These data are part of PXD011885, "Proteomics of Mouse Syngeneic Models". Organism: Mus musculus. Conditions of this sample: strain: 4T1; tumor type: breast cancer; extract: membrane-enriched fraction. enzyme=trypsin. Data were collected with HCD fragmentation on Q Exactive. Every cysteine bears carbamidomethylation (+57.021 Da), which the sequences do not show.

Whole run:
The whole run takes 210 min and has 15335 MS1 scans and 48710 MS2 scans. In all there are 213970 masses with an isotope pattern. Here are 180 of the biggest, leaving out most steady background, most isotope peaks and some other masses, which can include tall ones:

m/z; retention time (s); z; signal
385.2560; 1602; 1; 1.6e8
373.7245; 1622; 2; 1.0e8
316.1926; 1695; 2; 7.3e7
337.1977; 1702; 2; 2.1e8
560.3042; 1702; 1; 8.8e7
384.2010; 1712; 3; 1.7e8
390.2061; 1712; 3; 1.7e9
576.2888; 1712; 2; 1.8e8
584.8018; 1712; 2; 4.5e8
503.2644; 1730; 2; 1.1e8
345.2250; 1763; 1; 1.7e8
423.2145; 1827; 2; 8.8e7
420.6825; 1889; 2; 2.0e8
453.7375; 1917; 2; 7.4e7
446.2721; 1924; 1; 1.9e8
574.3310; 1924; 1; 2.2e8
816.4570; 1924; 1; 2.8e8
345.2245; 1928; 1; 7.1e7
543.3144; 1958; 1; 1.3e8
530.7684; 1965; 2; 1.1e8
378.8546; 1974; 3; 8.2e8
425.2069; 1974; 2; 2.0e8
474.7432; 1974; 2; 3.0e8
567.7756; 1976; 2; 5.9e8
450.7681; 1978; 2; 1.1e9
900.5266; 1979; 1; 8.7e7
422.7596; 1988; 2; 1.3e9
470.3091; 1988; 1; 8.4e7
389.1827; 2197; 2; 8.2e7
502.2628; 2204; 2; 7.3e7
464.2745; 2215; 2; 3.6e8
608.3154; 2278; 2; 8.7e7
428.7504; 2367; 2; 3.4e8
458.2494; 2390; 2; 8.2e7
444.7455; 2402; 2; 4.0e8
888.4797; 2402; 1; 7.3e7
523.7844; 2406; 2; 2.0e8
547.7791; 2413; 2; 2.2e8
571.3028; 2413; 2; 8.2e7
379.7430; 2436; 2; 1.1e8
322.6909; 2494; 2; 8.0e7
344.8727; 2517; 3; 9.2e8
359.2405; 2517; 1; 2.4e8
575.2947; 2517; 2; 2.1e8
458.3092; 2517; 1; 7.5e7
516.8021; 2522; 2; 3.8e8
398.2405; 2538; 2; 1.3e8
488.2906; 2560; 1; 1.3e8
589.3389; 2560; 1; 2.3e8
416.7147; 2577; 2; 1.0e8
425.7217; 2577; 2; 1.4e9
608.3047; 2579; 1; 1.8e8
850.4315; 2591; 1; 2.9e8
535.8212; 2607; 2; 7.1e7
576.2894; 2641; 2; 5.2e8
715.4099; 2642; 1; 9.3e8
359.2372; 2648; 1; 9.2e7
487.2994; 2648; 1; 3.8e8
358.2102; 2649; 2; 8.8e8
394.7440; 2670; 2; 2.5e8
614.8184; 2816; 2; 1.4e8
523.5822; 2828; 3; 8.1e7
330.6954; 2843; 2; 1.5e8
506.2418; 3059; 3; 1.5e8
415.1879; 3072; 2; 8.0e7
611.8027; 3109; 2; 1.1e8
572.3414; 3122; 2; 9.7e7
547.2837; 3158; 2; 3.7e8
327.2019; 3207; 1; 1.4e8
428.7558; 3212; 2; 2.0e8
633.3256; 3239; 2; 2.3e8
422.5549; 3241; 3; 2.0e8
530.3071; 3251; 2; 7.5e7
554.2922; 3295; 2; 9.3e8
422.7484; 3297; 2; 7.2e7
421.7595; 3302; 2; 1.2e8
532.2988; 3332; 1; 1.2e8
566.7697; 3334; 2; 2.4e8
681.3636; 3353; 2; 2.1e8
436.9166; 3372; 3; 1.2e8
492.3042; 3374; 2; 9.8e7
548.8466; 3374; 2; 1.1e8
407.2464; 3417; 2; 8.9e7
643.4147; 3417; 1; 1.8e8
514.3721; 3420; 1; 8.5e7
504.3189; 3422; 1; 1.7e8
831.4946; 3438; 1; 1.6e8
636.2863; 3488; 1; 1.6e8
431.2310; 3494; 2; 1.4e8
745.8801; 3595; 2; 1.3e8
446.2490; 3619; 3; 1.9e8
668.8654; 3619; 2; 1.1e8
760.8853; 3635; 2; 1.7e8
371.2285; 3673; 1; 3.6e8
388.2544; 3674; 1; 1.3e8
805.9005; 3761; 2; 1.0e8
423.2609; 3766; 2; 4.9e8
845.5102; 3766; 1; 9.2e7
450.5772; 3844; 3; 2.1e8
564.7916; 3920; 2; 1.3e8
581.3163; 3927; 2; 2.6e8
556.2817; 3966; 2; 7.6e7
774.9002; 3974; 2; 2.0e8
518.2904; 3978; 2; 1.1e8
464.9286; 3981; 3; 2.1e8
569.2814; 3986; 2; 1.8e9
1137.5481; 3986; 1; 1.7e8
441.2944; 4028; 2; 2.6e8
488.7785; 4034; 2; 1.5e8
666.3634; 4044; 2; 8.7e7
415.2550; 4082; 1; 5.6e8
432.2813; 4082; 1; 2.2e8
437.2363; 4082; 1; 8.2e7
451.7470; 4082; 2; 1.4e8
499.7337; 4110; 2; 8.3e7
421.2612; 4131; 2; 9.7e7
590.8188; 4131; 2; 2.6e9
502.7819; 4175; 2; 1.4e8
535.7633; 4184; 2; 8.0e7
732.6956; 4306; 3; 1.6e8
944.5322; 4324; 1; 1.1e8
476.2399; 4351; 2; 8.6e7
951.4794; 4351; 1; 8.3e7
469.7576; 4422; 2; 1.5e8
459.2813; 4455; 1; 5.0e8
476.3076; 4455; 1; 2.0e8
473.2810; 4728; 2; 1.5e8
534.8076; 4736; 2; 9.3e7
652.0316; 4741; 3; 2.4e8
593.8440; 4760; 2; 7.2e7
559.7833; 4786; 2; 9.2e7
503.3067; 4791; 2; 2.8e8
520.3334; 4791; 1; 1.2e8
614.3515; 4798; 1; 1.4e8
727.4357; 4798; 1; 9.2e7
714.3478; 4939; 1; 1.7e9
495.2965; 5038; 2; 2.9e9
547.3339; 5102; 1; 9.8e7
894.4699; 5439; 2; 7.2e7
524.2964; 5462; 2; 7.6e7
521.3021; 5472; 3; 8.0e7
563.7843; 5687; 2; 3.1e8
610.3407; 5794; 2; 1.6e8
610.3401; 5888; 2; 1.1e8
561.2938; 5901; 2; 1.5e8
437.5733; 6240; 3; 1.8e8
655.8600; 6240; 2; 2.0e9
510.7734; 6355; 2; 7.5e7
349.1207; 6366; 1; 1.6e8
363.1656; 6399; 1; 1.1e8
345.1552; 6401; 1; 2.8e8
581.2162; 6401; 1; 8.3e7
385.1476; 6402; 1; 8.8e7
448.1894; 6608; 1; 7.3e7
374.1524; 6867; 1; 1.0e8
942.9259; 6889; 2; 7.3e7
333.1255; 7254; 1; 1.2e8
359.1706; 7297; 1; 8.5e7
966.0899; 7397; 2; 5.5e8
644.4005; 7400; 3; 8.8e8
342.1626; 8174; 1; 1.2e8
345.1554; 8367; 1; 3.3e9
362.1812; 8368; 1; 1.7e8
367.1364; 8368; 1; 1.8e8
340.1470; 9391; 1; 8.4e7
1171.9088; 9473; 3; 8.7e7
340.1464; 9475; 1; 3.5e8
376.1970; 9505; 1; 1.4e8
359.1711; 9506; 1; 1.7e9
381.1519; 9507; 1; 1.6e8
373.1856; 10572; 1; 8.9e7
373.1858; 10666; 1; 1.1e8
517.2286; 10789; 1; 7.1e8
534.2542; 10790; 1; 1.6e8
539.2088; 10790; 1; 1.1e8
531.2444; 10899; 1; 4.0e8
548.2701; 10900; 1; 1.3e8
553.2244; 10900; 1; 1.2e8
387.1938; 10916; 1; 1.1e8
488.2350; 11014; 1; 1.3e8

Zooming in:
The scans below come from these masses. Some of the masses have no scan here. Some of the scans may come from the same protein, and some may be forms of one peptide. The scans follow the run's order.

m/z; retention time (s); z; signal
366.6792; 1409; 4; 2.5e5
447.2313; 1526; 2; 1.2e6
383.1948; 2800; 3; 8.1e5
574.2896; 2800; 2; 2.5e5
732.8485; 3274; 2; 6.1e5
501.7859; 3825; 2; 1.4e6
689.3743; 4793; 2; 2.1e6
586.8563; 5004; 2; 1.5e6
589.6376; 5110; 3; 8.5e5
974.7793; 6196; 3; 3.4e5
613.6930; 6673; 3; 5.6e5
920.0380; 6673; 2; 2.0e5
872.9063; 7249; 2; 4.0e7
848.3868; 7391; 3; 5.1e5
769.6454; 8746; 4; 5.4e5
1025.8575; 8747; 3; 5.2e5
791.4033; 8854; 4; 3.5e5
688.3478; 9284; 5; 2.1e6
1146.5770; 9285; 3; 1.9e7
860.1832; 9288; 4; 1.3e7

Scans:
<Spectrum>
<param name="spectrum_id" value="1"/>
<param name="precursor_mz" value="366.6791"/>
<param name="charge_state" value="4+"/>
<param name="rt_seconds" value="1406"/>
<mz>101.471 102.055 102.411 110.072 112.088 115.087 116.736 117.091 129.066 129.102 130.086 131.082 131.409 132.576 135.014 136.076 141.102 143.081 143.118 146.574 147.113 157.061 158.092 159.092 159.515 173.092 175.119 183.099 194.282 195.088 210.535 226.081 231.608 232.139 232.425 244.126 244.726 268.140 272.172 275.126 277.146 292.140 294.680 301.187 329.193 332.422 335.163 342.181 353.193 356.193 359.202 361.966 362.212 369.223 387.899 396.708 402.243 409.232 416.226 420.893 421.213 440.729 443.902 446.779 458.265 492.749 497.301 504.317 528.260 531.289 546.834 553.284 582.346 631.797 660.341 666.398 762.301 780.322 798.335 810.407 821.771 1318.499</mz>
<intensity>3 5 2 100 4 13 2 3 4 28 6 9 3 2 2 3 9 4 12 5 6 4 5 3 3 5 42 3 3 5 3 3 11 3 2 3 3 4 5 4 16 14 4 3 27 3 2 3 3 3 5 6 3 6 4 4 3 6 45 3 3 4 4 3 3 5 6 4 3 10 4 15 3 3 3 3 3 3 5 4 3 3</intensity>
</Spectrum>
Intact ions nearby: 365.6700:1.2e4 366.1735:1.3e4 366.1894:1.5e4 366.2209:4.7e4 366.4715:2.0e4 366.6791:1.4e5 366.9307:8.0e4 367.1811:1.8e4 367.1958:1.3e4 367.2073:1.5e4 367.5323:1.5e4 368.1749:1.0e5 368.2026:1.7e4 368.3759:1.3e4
Annotated peaks: 175.12: y1 | 232.14: y2 | 329.19: y3 | 416.23: y4 | 553.28: y5 | 277.15: y5++ | 492.75: y10++ | 292.14: b3 | 146.57: b3++ | 798.34: b9 | 158.09: y1-NH3 | 268.14: y5-H2O++ | 353.19: y7-H2O++ | 396.71: y8-H2O++ | 231.61: b5-H2O++ | 275.13: b6-H2O++ | 780.32: b9-H2O | 195.09: internal GH | 110.07: immonium H | 112.09: immonium R-NH3
Ranking:
1. PGHTSSSSGLHSPGR: 0.99

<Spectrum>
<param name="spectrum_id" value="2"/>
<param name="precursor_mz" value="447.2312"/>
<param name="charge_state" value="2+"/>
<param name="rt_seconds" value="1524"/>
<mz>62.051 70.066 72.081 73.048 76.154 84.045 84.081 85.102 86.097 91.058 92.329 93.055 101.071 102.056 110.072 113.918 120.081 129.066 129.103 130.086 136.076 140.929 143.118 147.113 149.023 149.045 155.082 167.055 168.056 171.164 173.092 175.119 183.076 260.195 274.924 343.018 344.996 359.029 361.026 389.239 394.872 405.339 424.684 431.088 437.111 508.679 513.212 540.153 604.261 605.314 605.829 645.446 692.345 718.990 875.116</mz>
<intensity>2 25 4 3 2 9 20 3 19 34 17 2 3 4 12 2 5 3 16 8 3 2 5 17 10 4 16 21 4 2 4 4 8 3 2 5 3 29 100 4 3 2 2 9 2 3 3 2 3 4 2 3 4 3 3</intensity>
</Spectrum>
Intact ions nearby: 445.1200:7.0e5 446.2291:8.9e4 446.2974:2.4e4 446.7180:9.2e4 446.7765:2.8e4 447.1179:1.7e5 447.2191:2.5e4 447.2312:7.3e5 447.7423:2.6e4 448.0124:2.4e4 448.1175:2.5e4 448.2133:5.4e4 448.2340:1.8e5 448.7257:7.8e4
Annotated peaks: none made
Ranking: no confident match

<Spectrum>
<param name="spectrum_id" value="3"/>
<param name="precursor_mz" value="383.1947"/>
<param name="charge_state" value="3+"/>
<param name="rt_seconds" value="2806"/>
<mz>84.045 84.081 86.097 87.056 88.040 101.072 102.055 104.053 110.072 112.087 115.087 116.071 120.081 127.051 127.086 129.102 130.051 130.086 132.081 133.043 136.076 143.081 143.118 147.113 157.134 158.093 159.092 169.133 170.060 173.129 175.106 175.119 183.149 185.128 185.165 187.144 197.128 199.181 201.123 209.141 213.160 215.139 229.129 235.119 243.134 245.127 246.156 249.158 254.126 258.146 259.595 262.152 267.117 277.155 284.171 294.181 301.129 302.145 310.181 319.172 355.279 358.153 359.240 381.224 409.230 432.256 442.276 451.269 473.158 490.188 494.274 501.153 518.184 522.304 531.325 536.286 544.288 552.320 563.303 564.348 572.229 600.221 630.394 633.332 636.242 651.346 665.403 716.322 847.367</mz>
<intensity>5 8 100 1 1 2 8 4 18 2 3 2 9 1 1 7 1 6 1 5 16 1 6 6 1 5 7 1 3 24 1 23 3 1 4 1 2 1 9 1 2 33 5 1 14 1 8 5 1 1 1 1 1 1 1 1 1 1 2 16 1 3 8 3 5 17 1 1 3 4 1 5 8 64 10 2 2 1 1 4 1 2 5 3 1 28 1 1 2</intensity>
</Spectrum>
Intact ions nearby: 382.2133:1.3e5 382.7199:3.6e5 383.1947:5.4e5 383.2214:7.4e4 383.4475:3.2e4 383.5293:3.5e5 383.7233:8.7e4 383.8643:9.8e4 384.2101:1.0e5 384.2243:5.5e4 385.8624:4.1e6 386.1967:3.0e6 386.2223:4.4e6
Annotated peaks: 175.12: y1 | 262.15: y2 | 319.17: y3 | 432.26: y4 | 531.33: y5 | 630.39: y6 | 494.27: y9++ | 518.18: b4 | 259.60: b4++ | 716.32: b6 | 158.09: y1-NH3 | 245.13: y2-NH3 | 302.15: y3-NH3 | 133.04: a1 | 490.19: a4 | 258.15: internal IGS | 358.15: internal GYH | 86.10: immonium L/I | 110.07: immonium H | 112.09: immonium R-NH3 | 136.08: immonium Y
Ranking:
1. CGYHVVIGSR: 0.99

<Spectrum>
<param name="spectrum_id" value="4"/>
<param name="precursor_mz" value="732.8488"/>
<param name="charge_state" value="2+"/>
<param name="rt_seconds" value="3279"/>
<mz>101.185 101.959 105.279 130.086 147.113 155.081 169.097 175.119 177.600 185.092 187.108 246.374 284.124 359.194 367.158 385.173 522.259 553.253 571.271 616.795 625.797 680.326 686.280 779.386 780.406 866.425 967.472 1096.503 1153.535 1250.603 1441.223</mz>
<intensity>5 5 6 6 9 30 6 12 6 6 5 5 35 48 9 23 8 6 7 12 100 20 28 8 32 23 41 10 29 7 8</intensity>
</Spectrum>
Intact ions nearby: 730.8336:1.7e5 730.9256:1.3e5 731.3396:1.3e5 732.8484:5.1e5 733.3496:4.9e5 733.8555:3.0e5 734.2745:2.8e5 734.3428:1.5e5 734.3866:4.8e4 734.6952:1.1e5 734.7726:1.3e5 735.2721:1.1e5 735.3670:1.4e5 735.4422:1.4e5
Annotated peaks: 147.11: y1 | 359.19: y3 | 522.26: y4 | 680.33: y6 | 779.39: y7 | 866.43: y8 | 967.47: y9 | 1096.50: y10 | 1153.54: y11 | 1250.60: y12 | 625.80: y12++ | 130.09: y1-NH3 | 616.80: y12-H2O++ | 187.11: a2 | 155.08: internal PG | 284.12: internal PGE | 385.17: internal PGET | 571.27: internal PGETSV
Ranking:
1. VDPGETSVGTYPDK: 0.99

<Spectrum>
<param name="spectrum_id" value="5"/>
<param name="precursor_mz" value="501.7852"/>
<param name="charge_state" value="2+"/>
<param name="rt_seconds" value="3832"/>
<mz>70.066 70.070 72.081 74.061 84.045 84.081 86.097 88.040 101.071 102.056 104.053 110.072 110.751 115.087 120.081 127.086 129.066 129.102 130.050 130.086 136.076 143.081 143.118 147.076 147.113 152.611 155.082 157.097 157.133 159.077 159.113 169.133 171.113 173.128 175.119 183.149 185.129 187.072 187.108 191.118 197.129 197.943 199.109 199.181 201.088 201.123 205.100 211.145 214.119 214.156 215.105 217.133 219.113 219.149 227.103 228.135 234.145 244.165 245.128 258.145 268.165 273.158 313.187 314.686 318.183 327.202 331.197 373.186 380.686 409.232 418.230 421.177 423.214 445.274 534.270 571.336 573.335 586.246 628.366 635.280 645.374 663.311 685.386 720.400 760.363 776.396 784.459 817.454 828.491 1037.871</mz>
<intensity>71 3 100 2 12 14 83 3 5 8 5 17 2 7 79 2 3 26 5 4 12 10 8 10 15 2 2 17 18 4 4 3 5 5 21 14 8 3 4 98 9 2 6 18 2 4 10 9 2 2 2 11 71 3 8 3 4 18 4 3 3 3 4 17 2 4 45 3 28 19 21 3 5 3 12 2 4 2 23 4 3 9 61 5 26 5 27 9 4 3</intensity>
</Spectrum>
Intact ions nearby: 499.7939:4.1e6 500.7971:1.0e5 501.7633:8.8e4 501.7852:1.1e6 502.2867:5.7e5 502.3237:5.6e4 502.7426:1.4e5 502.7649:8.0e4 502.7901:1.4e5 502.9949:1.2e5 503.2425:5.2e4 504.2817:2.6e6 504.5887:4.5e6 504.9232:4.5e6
Annotated peaks: 147.11: y1 | 234.15: y2 | 331.20: y3 | 418.23: y4 | 628.37: y6 | 314.69: y6++ | 685.39: y7 | 784.46: y8 | 219.11: b2 | 318.18: b3 | 129.10: y1-H2O | 130.09: y1-NH3 | 313.19: y3-H2O | 191.12: a2 | 127.09: internal GP-CO | 155.08: internal GP | 157.10: internal VG | 173.13: internal LS-CO | 183.15: internal PL-CO | 201.12: internal LS | 211.15: internal PL | 268.17: internal GPL | 70.07: immonium P | 72.08: immonium V | 84.08: immonium K-NH3 | 86.10: immonium L/I | 120.08: immonium F
Ranking:
1. AFVGPLSPSK: 0.99

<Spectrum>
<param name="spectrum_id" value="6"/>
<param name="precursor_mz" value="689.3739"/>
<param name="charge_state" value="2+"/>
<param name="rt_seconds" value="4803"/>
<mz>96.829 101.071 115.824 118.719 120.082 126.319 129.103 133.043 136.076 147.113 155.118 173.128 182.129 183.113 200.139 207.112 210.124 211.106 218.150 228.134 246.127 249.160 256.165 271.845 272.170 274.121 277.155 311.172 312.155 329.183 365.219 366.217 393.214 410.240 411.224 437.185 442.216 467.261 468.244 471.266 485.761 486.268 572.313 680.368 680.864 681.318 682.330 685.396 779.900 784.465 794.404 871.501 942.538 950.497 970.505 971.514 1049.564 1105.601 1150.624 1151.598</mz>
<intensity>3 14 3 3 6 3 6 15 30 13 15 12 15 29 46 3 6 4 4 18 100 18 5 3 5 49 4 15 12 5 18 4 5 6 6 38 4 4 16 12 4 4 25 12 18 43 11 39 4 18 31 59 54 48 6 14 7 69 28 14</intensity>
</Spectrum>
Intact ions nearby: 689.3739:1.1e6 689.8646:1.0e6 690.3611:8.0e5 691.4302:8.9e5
Annotated peaks: 147.11: y1 | 218.15: y2 | 365.22: y3 | 681.32: y7 | 794.40: y8 | 950.50: y10 | 1049.56: y11 | 228.13: b2 | 329.18: b3 | 129.10: y1-H2O | 210.12: b2-H2O | 211.11: b2-NH3 | 311.17: b3-H2O | 312.16: b3-NH3 | 410.24: b4-H2O | 411.22: b4-NH3 | 467.26: b5-H2O | 468.24: b5-NH3 | 101.07: a1 | 200.14: a2 | 680.37: prec-H2O++ | 680.86: prec-NH3++ | 256.17: internal VGV | 120.08: immonium F
Ranking:
1. QVTVGVIGSGDFAK: 0.99
Probable second peptide in the scan: CLYASVLTAQPR, 2+, precursor 689.86. Ions: 272.17: y2 | 274.12: b2 | 437.19: b3 | 471.27: y4 | 572.31: y5 | 685.40: y6 | 784.47: y7 | 871.50: y8 | 942.54: y9 | 1105.60: y10

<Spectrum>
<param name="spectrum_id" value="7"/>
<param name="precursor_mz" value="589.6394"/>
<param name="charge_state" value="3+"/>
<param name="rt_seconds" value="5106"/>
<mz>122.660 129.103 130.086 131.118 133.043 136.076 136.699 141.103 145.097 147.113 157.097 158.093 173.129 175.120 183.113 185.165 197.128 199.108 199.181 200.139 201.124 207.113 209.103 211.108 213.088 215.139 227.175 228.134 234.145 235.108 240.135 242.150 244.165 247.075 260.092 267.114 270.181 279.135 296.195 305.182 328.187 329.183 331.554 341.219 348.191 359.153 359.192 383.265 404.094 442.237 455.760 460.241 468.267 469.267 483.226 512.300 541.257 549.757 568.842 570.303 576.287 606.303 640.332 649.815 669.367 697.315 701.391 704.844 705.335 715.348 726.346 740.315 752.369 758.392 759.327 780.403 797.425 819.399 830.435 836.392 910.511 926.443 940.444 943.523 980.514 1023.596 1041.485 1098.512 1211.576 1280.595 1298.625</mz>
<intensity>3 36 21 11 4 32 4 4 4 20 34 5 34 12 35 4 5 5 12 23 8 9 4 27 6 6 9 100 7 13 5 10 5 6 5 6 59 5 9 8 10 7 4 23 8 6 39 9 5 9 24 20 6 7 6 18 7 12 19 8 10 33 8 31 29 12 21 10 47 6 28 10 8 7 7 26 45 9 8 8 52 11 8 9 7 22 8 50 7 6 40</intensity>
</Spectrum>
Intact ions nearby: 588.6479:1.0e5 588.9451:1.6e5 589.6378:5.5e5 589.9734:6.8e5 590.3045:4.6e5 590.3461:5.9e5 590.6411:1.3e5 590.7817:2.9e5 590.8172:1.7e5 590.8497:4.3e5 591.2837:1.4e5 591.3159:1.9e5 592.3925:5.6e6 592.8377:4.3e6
Annotated peaks: 147.11: y1 | 359.19: y3 | 460.24: y4 | 726.35: y6 | 1041.49: y9 | 1098.51: y10 | 549.76: y10++ | 1211.58: y11 | 606.30: y11++ | 1298.63: y12 | 649.82: y12++ | 228.13: b2 | 341.22: b3 | 129.10: y1-H2O | 130.09: y1-NH3 | 705.34: y13-NH3++ | 211.11: b2-NH3 | 200.14: a2 | 329.18: internal LQS
Ranking:
1. LNLQSLGDSLHETPDK: 0.99

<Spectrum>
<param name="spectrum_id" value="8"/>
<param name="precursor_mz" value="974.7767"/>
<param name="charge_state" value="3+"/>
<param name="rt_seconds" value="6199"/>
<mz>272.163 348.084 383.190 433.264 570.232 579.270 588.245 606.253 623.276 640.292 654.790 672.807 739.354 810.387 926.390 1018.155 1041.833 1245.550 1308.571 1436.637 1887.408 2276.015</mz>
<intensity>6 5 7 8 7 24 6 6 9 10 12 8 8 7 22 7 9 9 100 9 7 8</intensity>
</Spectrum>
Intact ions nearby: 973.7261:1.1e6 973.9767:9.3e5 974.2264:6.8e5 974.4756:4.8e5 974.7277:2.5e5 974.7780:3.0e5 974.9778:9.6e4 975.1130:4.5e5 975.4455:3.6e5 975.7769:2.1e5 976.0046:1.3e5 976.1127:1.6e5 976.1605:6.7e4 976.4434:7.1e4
Annotated peaks: 579.27: y5 | 926.39: y8 | 1308.57: y12 | 654.79: y12++ | 1436.64: y13 | 606.25: b6 | 1245.55: b13 | 588.25: b6-H2O | 272.16: internal GTL | 383.19: internal PGEV
Ranking:
1. CGTLSSPPSASEAVAAQPGEVTMDAMMAR: 0.60

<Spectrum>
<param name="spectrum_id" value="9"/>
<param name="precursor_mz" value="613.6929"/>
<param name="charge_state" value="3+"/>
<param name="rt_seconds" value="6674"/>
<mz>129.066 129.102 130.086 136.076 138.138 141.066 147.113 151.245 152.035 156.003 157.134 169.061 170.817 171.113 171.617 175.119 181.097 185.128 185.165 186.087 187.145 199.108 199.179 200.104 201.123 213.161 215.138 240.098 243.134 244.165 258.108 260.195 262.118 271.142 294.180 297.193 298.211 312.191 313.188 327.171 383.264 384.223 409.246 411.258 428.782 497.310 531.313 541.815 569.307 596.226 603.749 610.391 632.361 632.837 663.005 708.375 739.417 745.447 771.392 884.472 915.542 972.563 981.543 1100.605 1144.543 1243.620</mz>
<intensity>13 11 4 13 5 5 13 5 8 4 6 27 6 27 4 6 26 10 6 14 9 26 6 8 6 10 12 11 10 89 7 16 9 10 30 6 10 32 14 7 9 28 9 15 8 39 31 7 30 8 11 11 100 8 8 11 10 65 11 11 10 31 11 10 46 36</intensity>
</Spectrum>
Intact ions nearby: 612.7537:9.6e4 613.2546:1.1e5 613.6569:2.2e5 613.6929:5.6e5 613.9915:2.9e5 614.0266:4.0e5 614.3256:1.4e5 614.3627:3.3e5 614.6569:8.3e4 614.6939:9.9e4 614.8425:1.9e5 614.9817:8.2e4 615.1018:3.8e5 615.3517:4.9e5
Annotated peaks: 147.11: y1 | 244.17: y2 | 531.31: y5 | 632.36: y6 | 745.45: y7 | 915.54: y9 | 972.56: y10 | 185.13: b2 | 313.19: b3 | 384.22: b4 | 497.31: b5 | 610.39: b6 | 981.54: b10 | 129.10: y1-H2O | 130.09: y1-NH3 | 541.82: y11-H2O++ | 157.13: a2 | 171.11: internal GL | 186.09: internal QG | 187.15: internal LT-CO | 200.10: internal AQ | 201.12: internal SL | 215.14: internal LT | 240.10: internal EQ-H2O | 243.13: internal LE | 258.11: internal EQ | 271.14: internal AQA | 298.21: internal ALL
Ranking:
1. LAQALLEQGGLLTSSLPK: 0.99

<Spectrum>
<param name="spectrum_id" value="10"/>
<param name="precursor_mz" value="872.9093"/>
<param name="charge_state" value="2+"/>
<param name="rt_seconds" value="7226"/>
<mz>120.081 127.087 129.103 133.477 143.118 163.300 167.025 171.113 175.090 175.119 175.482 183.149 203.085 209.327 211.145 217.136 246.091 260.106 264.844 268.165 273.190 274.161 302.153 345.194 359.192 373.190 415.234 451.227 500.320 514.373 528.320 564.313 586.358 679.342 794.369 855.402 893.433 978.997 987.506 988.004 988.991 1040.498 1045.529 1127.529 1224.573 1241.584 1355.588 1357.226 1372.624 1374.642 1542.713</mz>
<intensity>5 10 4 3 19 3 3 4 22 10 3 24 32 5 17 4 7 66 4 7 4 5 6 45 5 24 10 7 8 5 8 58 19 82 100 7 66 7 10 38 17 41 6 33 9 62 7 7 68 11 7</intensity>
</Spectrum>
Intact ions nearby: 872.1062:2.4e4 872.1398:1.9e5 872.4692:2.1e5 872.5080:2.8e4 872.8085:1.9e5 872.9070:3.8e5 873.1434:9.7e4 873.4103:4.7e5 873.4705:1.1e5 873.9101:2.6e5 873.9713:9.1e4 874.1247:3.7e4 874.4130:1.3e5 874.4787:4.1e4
Annotated peaks: none made
Ranking: unknown

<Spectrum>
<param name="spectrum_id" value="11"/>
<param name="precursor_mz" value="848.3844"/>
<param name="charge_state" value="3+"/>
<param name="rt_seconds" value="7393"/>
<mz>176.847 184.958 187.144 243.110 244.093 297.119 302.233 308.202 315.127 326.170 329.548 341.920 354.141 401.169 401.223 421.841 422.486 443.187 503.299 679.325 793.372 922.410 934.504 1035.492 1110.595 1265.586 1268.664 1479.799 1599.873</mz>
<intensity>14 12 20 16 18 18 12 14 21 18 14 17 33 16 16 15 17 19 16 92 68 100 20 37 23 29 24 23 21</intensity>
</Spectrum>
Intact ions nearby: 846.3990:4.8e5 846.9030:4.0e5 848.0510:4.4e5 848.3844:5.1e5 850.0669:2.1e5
Annotated peaks: 679.33: y5 | 793.37: y6 | 922.41: y7 | 1035.49: y8 | 1265.59: y10 | 244.09: b2 | 443.19: b4 | 354.14: b3-H2O | 243.11: internal NQ
Ranking:
1. ENQASMCQ[Deamidated]LTLETLENPEFMR at M+1: 0.55
2. ENQASMCQLTLETLENPEFMR at M+2: 0.35
The 1 Da shift has two readings: isotope or deamidation.

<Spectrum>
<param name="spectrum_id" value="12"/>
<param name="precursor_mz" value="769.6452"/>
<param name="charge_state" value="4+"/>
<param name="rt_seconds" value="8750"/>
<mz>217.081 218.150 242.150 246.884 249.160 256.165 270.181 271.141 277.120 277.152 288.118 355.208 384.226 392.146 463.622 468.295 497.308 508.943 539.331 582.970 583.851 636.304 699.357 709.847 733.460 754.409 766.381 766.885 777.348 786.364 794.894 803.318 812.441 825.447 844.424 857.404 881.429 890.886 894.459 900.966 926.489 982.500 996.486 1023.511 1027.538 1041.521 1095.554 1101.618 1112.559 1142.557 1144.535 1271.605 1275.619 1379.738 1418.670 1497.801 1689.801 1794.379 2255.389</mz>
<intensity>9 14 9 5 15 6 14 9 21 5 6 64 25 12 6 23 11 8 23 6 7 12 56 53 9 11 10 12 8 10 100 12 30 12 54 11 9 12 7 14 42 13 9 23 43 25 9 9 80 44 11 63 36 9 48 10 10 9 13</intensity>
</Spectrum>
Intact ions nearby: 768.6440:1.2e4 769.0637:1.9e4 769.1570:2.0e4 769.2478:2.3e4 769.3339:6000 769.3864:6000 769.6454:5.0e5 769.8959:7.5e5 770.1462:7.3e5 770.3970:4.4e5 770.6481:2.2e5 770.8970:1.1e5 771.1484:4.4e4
Annotated peaks: 218.15: y2 | 355.21: y3 | 468.30: y4 | 539.33: y5 | 699.36: y6 | 812.44: y7 | 926.49: y8 | 1027.54: y9 | 1142.56: y10 | 1271.61: y11 | 636.30: y11++ | 1418.67: y12 | 709.85: y12++ | 766.38: y13++ | 794.89: y14++ | 844.42: y15++ | 900.97: y16++ | 982.50: y17++ | 256.17: b3 | 384.23: b5 | 497.31: b6 | 754.41: b8 | 825.45: b9 | 1041.52: b11 | 1112.56: b12 | 1275.62: b13 | 894.46: b10-H2O | 1023.51: b11-H2O | 217.08: internal SE | 242.15: internal LQ | 249.16: internal YL-CO | 270.18: internal LVG | 277.12: internal FE | 277.15: internal YL | 288.12: internal EAS | 392.15: internal FED | 766.89: y13++ M+1
Ranking:
1. AAIGALQEASEAYLVGLFEDTNLCAIHAK: 0.99

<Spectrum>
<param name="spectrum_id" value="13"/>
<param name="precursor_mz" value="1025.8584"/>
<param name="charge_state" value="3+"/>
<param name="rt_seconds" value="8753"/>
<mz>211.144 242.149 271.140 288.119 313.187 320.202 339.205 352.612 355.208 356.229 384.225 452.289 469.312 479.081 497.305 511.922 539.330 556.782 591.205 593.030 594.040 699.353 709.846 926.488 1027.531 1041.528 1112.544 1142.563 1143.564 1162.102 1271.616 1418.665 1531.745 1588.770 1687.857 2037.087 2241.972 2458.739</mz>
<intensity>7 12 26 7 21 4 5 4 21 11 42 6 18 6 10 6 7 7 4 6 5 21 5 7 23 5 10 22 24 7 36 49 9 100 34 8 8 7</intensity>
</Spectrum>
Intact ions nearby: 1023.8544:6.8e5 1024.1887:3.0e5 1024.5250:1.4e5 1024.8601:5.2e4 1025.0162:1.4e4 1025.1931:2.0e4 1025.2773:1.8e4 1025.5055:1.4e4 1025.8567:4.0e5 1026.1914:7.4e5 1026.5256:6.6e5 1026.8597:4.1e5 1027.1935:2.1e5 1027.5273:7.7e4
Same neutral mass as scan 12, in a different charge state and at about the same time. Recurring here: scan 12's y5, y6, y8, y9, y10, y11, y12 and y12++.
Annotated peaks: 355.21: y3 | 539.33: y5 | 699.35: y6 | 926.49: y8 | 1027.53: y9 | 1142.56: y10 | 1271.62: y11 | 1418.67: y12 | 709.85: y12++ | 1531.75: y13 | 1588.77: y14 | 1687.86: y15 | 313.19: b4 | 384.23: b5 | 497.31: b6 | 1041.53: b11 | 1112.54: b12 | 356.23: a5 | 469.31: a6 | 242.15: internal LQ | 288.12: internal EAS | 1143.56: y10 M+1
Ranking:
1. AAIGALQEASEAYLVGLFEDTNLCAIHAK: 0.99

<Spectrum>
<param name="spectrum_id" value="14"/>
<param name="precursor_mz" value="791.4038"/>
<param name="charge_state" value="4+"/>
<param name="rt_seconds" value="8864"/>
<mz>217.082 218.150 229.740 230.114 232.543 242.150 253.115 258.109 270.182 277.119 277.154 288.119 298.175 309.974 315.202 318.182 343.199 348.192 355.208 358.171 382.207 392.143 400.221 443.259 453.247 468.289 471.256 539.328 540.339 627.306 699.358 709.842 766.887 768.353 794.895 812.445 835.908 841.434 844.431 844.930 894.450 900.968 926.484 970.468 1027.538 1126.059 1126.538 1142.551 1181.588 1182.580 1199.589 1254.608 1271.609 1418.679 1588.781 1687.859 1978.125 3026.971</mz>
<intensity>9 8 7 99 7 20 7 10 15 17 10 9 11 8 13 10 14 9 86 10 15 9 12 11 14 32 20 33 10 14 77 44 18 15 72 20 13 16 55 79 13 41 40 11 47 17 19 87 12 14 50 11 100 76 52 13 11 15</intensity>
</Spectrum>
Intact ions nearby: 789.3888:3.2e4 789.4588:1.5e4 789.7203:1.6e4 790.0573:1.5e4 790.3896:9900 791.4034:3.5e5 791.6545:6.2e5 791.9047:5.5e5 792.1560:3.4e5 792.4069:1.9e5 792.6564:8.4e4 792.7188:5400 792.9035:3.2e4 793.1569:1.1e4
Relative to scan 13, the neutral mass is about 87.03 Da heavier. The peaks in common include that scan's y8, y9, y10, y11, y12, y12++, y14 and y15. Shifted by that mass: scan 13's b4 to 400.22 (b5 here), b5 to 471.26 (b6 here), b12 to 1199.59 (b13 here).
Annotated peaks: 218.15: y2 | 355.21: y3 | 468.29: y4 | 539.33: y5 | 699.36: y6 | 812.45: y7 | 926.48: y8 | 1027.54: y9 | 1142.55: y10 | 1271.61: y11 | 1418.68: y12 | 709.84: y12++ | 1588.78: y14 | 794.90: y14++ | 1687.86: y15 | 844.43: y15++ | 900.97: y16++ | 1126.06: y20++ | 230.11: b3 | 343.20: b4 | 400.22: b5 | 471.26: b6 | 841.43: b9 | 1199.59: b13 | 627.31: y11-H2O++ | 835.91: y15-NH3++ | 382.21: b5-H2O | 453.25: b6-H2O | 1181.59: b13-H2O | 1182.58: b13-NH3 | 315.20: a4 | 443.26: a6 | 217.08: internal SE | 242.15: internal LQ | 258.11: internal QE | 270.18: internal LVG | 277.12: internal FE | 277.15: internal YL | 288.12: internal EAS | 318.18: internal GLF | 348.19: internal AYL | 392.14: internal FED | 844.93: y15++ M+1
Ranking:
1. SAAIGALQEASEAYLVGLFEDTNLCAIHAK: 0.99

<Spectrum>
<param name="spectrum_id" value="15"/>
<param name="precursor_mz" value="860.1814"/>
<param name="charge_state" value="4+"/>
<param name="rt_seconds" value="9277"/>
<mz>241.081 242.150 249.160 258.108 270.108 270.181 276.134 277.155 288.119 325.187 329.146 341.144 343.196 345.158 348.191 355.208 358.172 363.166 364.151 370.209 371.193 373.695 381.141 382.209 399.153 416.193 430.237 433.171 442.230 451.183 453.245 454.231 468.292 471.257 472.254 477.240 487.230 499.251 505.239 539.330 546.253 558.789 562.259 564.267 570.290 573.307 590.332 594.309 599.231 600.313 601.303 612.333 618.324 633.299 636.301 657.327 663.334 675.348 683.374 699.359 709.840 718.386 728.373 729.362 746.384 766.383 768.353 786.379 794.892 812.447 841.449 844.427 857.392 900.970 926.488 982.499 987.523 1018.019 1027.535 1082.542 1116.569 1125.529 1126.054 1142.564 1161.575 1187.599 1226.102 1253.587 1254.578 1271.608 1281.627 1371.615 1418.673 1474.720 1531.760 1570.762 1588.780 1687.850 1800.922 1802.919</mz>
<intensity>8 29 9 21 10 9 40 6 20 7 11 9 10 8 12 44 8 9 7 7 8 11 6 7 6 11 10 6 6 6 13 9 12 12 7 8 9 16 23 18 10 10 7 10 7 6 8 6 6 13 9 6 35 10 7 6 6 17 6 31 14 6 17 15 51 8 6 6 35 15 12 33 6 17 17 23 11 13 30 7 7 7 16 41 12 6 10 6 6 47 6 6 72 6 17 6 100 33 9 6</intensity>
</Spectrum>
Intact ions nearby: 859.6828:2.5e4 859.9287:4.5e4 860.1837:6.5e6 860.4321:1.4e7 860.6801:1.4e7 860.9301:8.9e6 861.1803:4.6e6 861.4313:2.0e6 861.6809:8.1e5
Relative to scan 14, the neutral mass is about 275.11 Da heavier. The peaks in common include that scan's y12, y12++, y14, y14++, y15, y15++, y16++ and y20++. Shifted by that mass: that scan's b4 to 618.32 (b6 here), b9 to 1116.57 (b11 here), b13 to 1474.72 (b15 here).
Annotated peaks: 355.21: y3 | 468.29: y4 | 539.33: y5 | 699.36: y6 | 812.45: y7 | 926.49: y8 | 1027.54: y9 | 1142.56: y10 | 1271.61: y11 | 636.30: y11++ | 1418.67: y12 | 709.84: y12++ | 1531.76: y13 | 766.38: y13++ | 1588.78: y14 | 794.89: y14++ | 1687.85: y15 | 844.43: y15++ | 1800.92: y16 | 900.97: y16++ | 982.50: y17++ | 1018.02: y18++ | 1082.54: y19++ | 1126.05: y20++ | 1161.58: y21++ | 1226.10: y22++ | 276.13: b2 | 363.17: b3 | 505.24: b5 | 618.32: b6 | 675.35: b7 | 746.38: b8 | 987.52: b10 | 1116.57: b11 | 1187.60: b12 | 1474.72: b15 | 1125.53: y10-NH3 | 1253.59: y11-H2O | 1254.58: y11-NH3 | 1570.76: y14-H2O | 786.38: y14-NH3++ | 345.16: b3-H2O | 416.19: b4-H2O | 487.23: b5-H2O | 600.31: b6-H2O | 601.30: b6-NH3 | 728.37: b8-H2O | 729.36: b8-NH3 | 841.45: b9-H2O | 590.33: a6 | 718.39: a8 | 242.15: internal LQ | 249.16: internal YL-CO | 258.11: internal QE | 270.11: internal EAS-H2O | 270.18: internal LVG | 277.16: internal YL | 288.12: internal EAS | 329.15: internal QEA | 343.20: internal SAAI | 348.19: internal AYL | 358.17: internal QSAA | 364.15: internal EAY | 370.21: internal GALQ | 371.19: internal LQE | 442.23: internal ALQE | 451.18: internal SEAY
Ranking:
1. FQSAAIGALQEASEAYLVGLFEDTNLCAIHAK: 0.99

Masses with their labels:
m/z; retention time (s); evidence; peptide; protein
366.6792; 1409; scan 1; PGHTSSSSGLHSPGR; Ankle2
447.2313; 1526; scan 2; unassigned; -
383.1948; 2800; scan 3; CGYHVVIGSR; Steap2
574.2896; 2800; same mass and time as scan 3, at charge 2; CGYHVVIGSR; Steap2
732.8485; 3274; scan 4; VDPGETSVGTYPDK; Ankle2
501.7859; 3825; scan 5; AFVGPLSPSK; Ankle2
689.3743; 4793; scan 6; QVTVGVIGSGDFAK; Steap2
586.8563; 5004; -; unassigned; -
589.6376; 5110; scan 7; LNLQSLGDSLHETPDK; Ankle2
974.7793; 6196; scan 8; CGTLSSPPSASEAVAAQPGEVTMDAMMAR (uncertain); Ankle2, if the peptide is right
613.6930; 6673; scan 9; LAQALLEQGGLLTSSLPK; Ankle2
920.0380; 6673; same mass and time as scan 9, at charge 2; LAQALLEQGGLLTSSLPK; Ankle2
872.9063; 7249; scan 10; unassigned; -
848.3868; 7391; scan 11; ENQASMCQ[Deamidated]LTLETLENPEFMR at M+1 (uncertain); Ankle2
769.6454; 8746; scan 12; AAIGALQEASEAYLVGLFEDTNLCAIHAK; H3-3a (or a close relative)
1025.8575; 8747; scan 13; AAIGALQEASEAYLVGLFEDTNLCAIHAK; H3-3a (or a close relative)
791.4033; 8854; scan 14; SAAIGALQEASEAYLVGLFEDTNLCAIHAK; H3-3a (or a close relative)
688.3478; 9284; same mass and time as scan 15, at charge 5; FQSAAIGALQEASEAYLVGLFEDTNLCAIHAK; H3-3a (or a close relative)
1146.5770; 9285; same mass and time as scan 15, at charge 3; FQSAAIGALQEASEAYLVGLFEDTNLCAIHAK; H3-3a (or a close relative)
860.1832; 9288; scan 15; FQSAAIGALQEASEAYLVGLFEDTNLCAIHAK; H3-3a (or a close relative)

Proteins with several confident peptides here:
- Scans 1, 4, 5, 7, 9 and 11: 6 peptides of Ankyrin repeat and LEM domain-containing protein 2 (Ankle2, Q6P1H6). These scans cover residues 108-125, 369-389, 529-538, 696-709, 751-766 and 929-943 of its 964 residues. Scan 8 may belong here too.
- Scans 3 and 6: 2 peptides of Metalloreductase STEAP2 (Steap2, Q8BWB6). These scans cover residues 29-42 and 51-60 of its 489 residues.
- Scans 12, 13, 14 and 15: 3 peptides of Histone H3.3 (H3-3a, P84244). These scans cover residues 85-116 of its 136 residues. Each could also come from a close relative.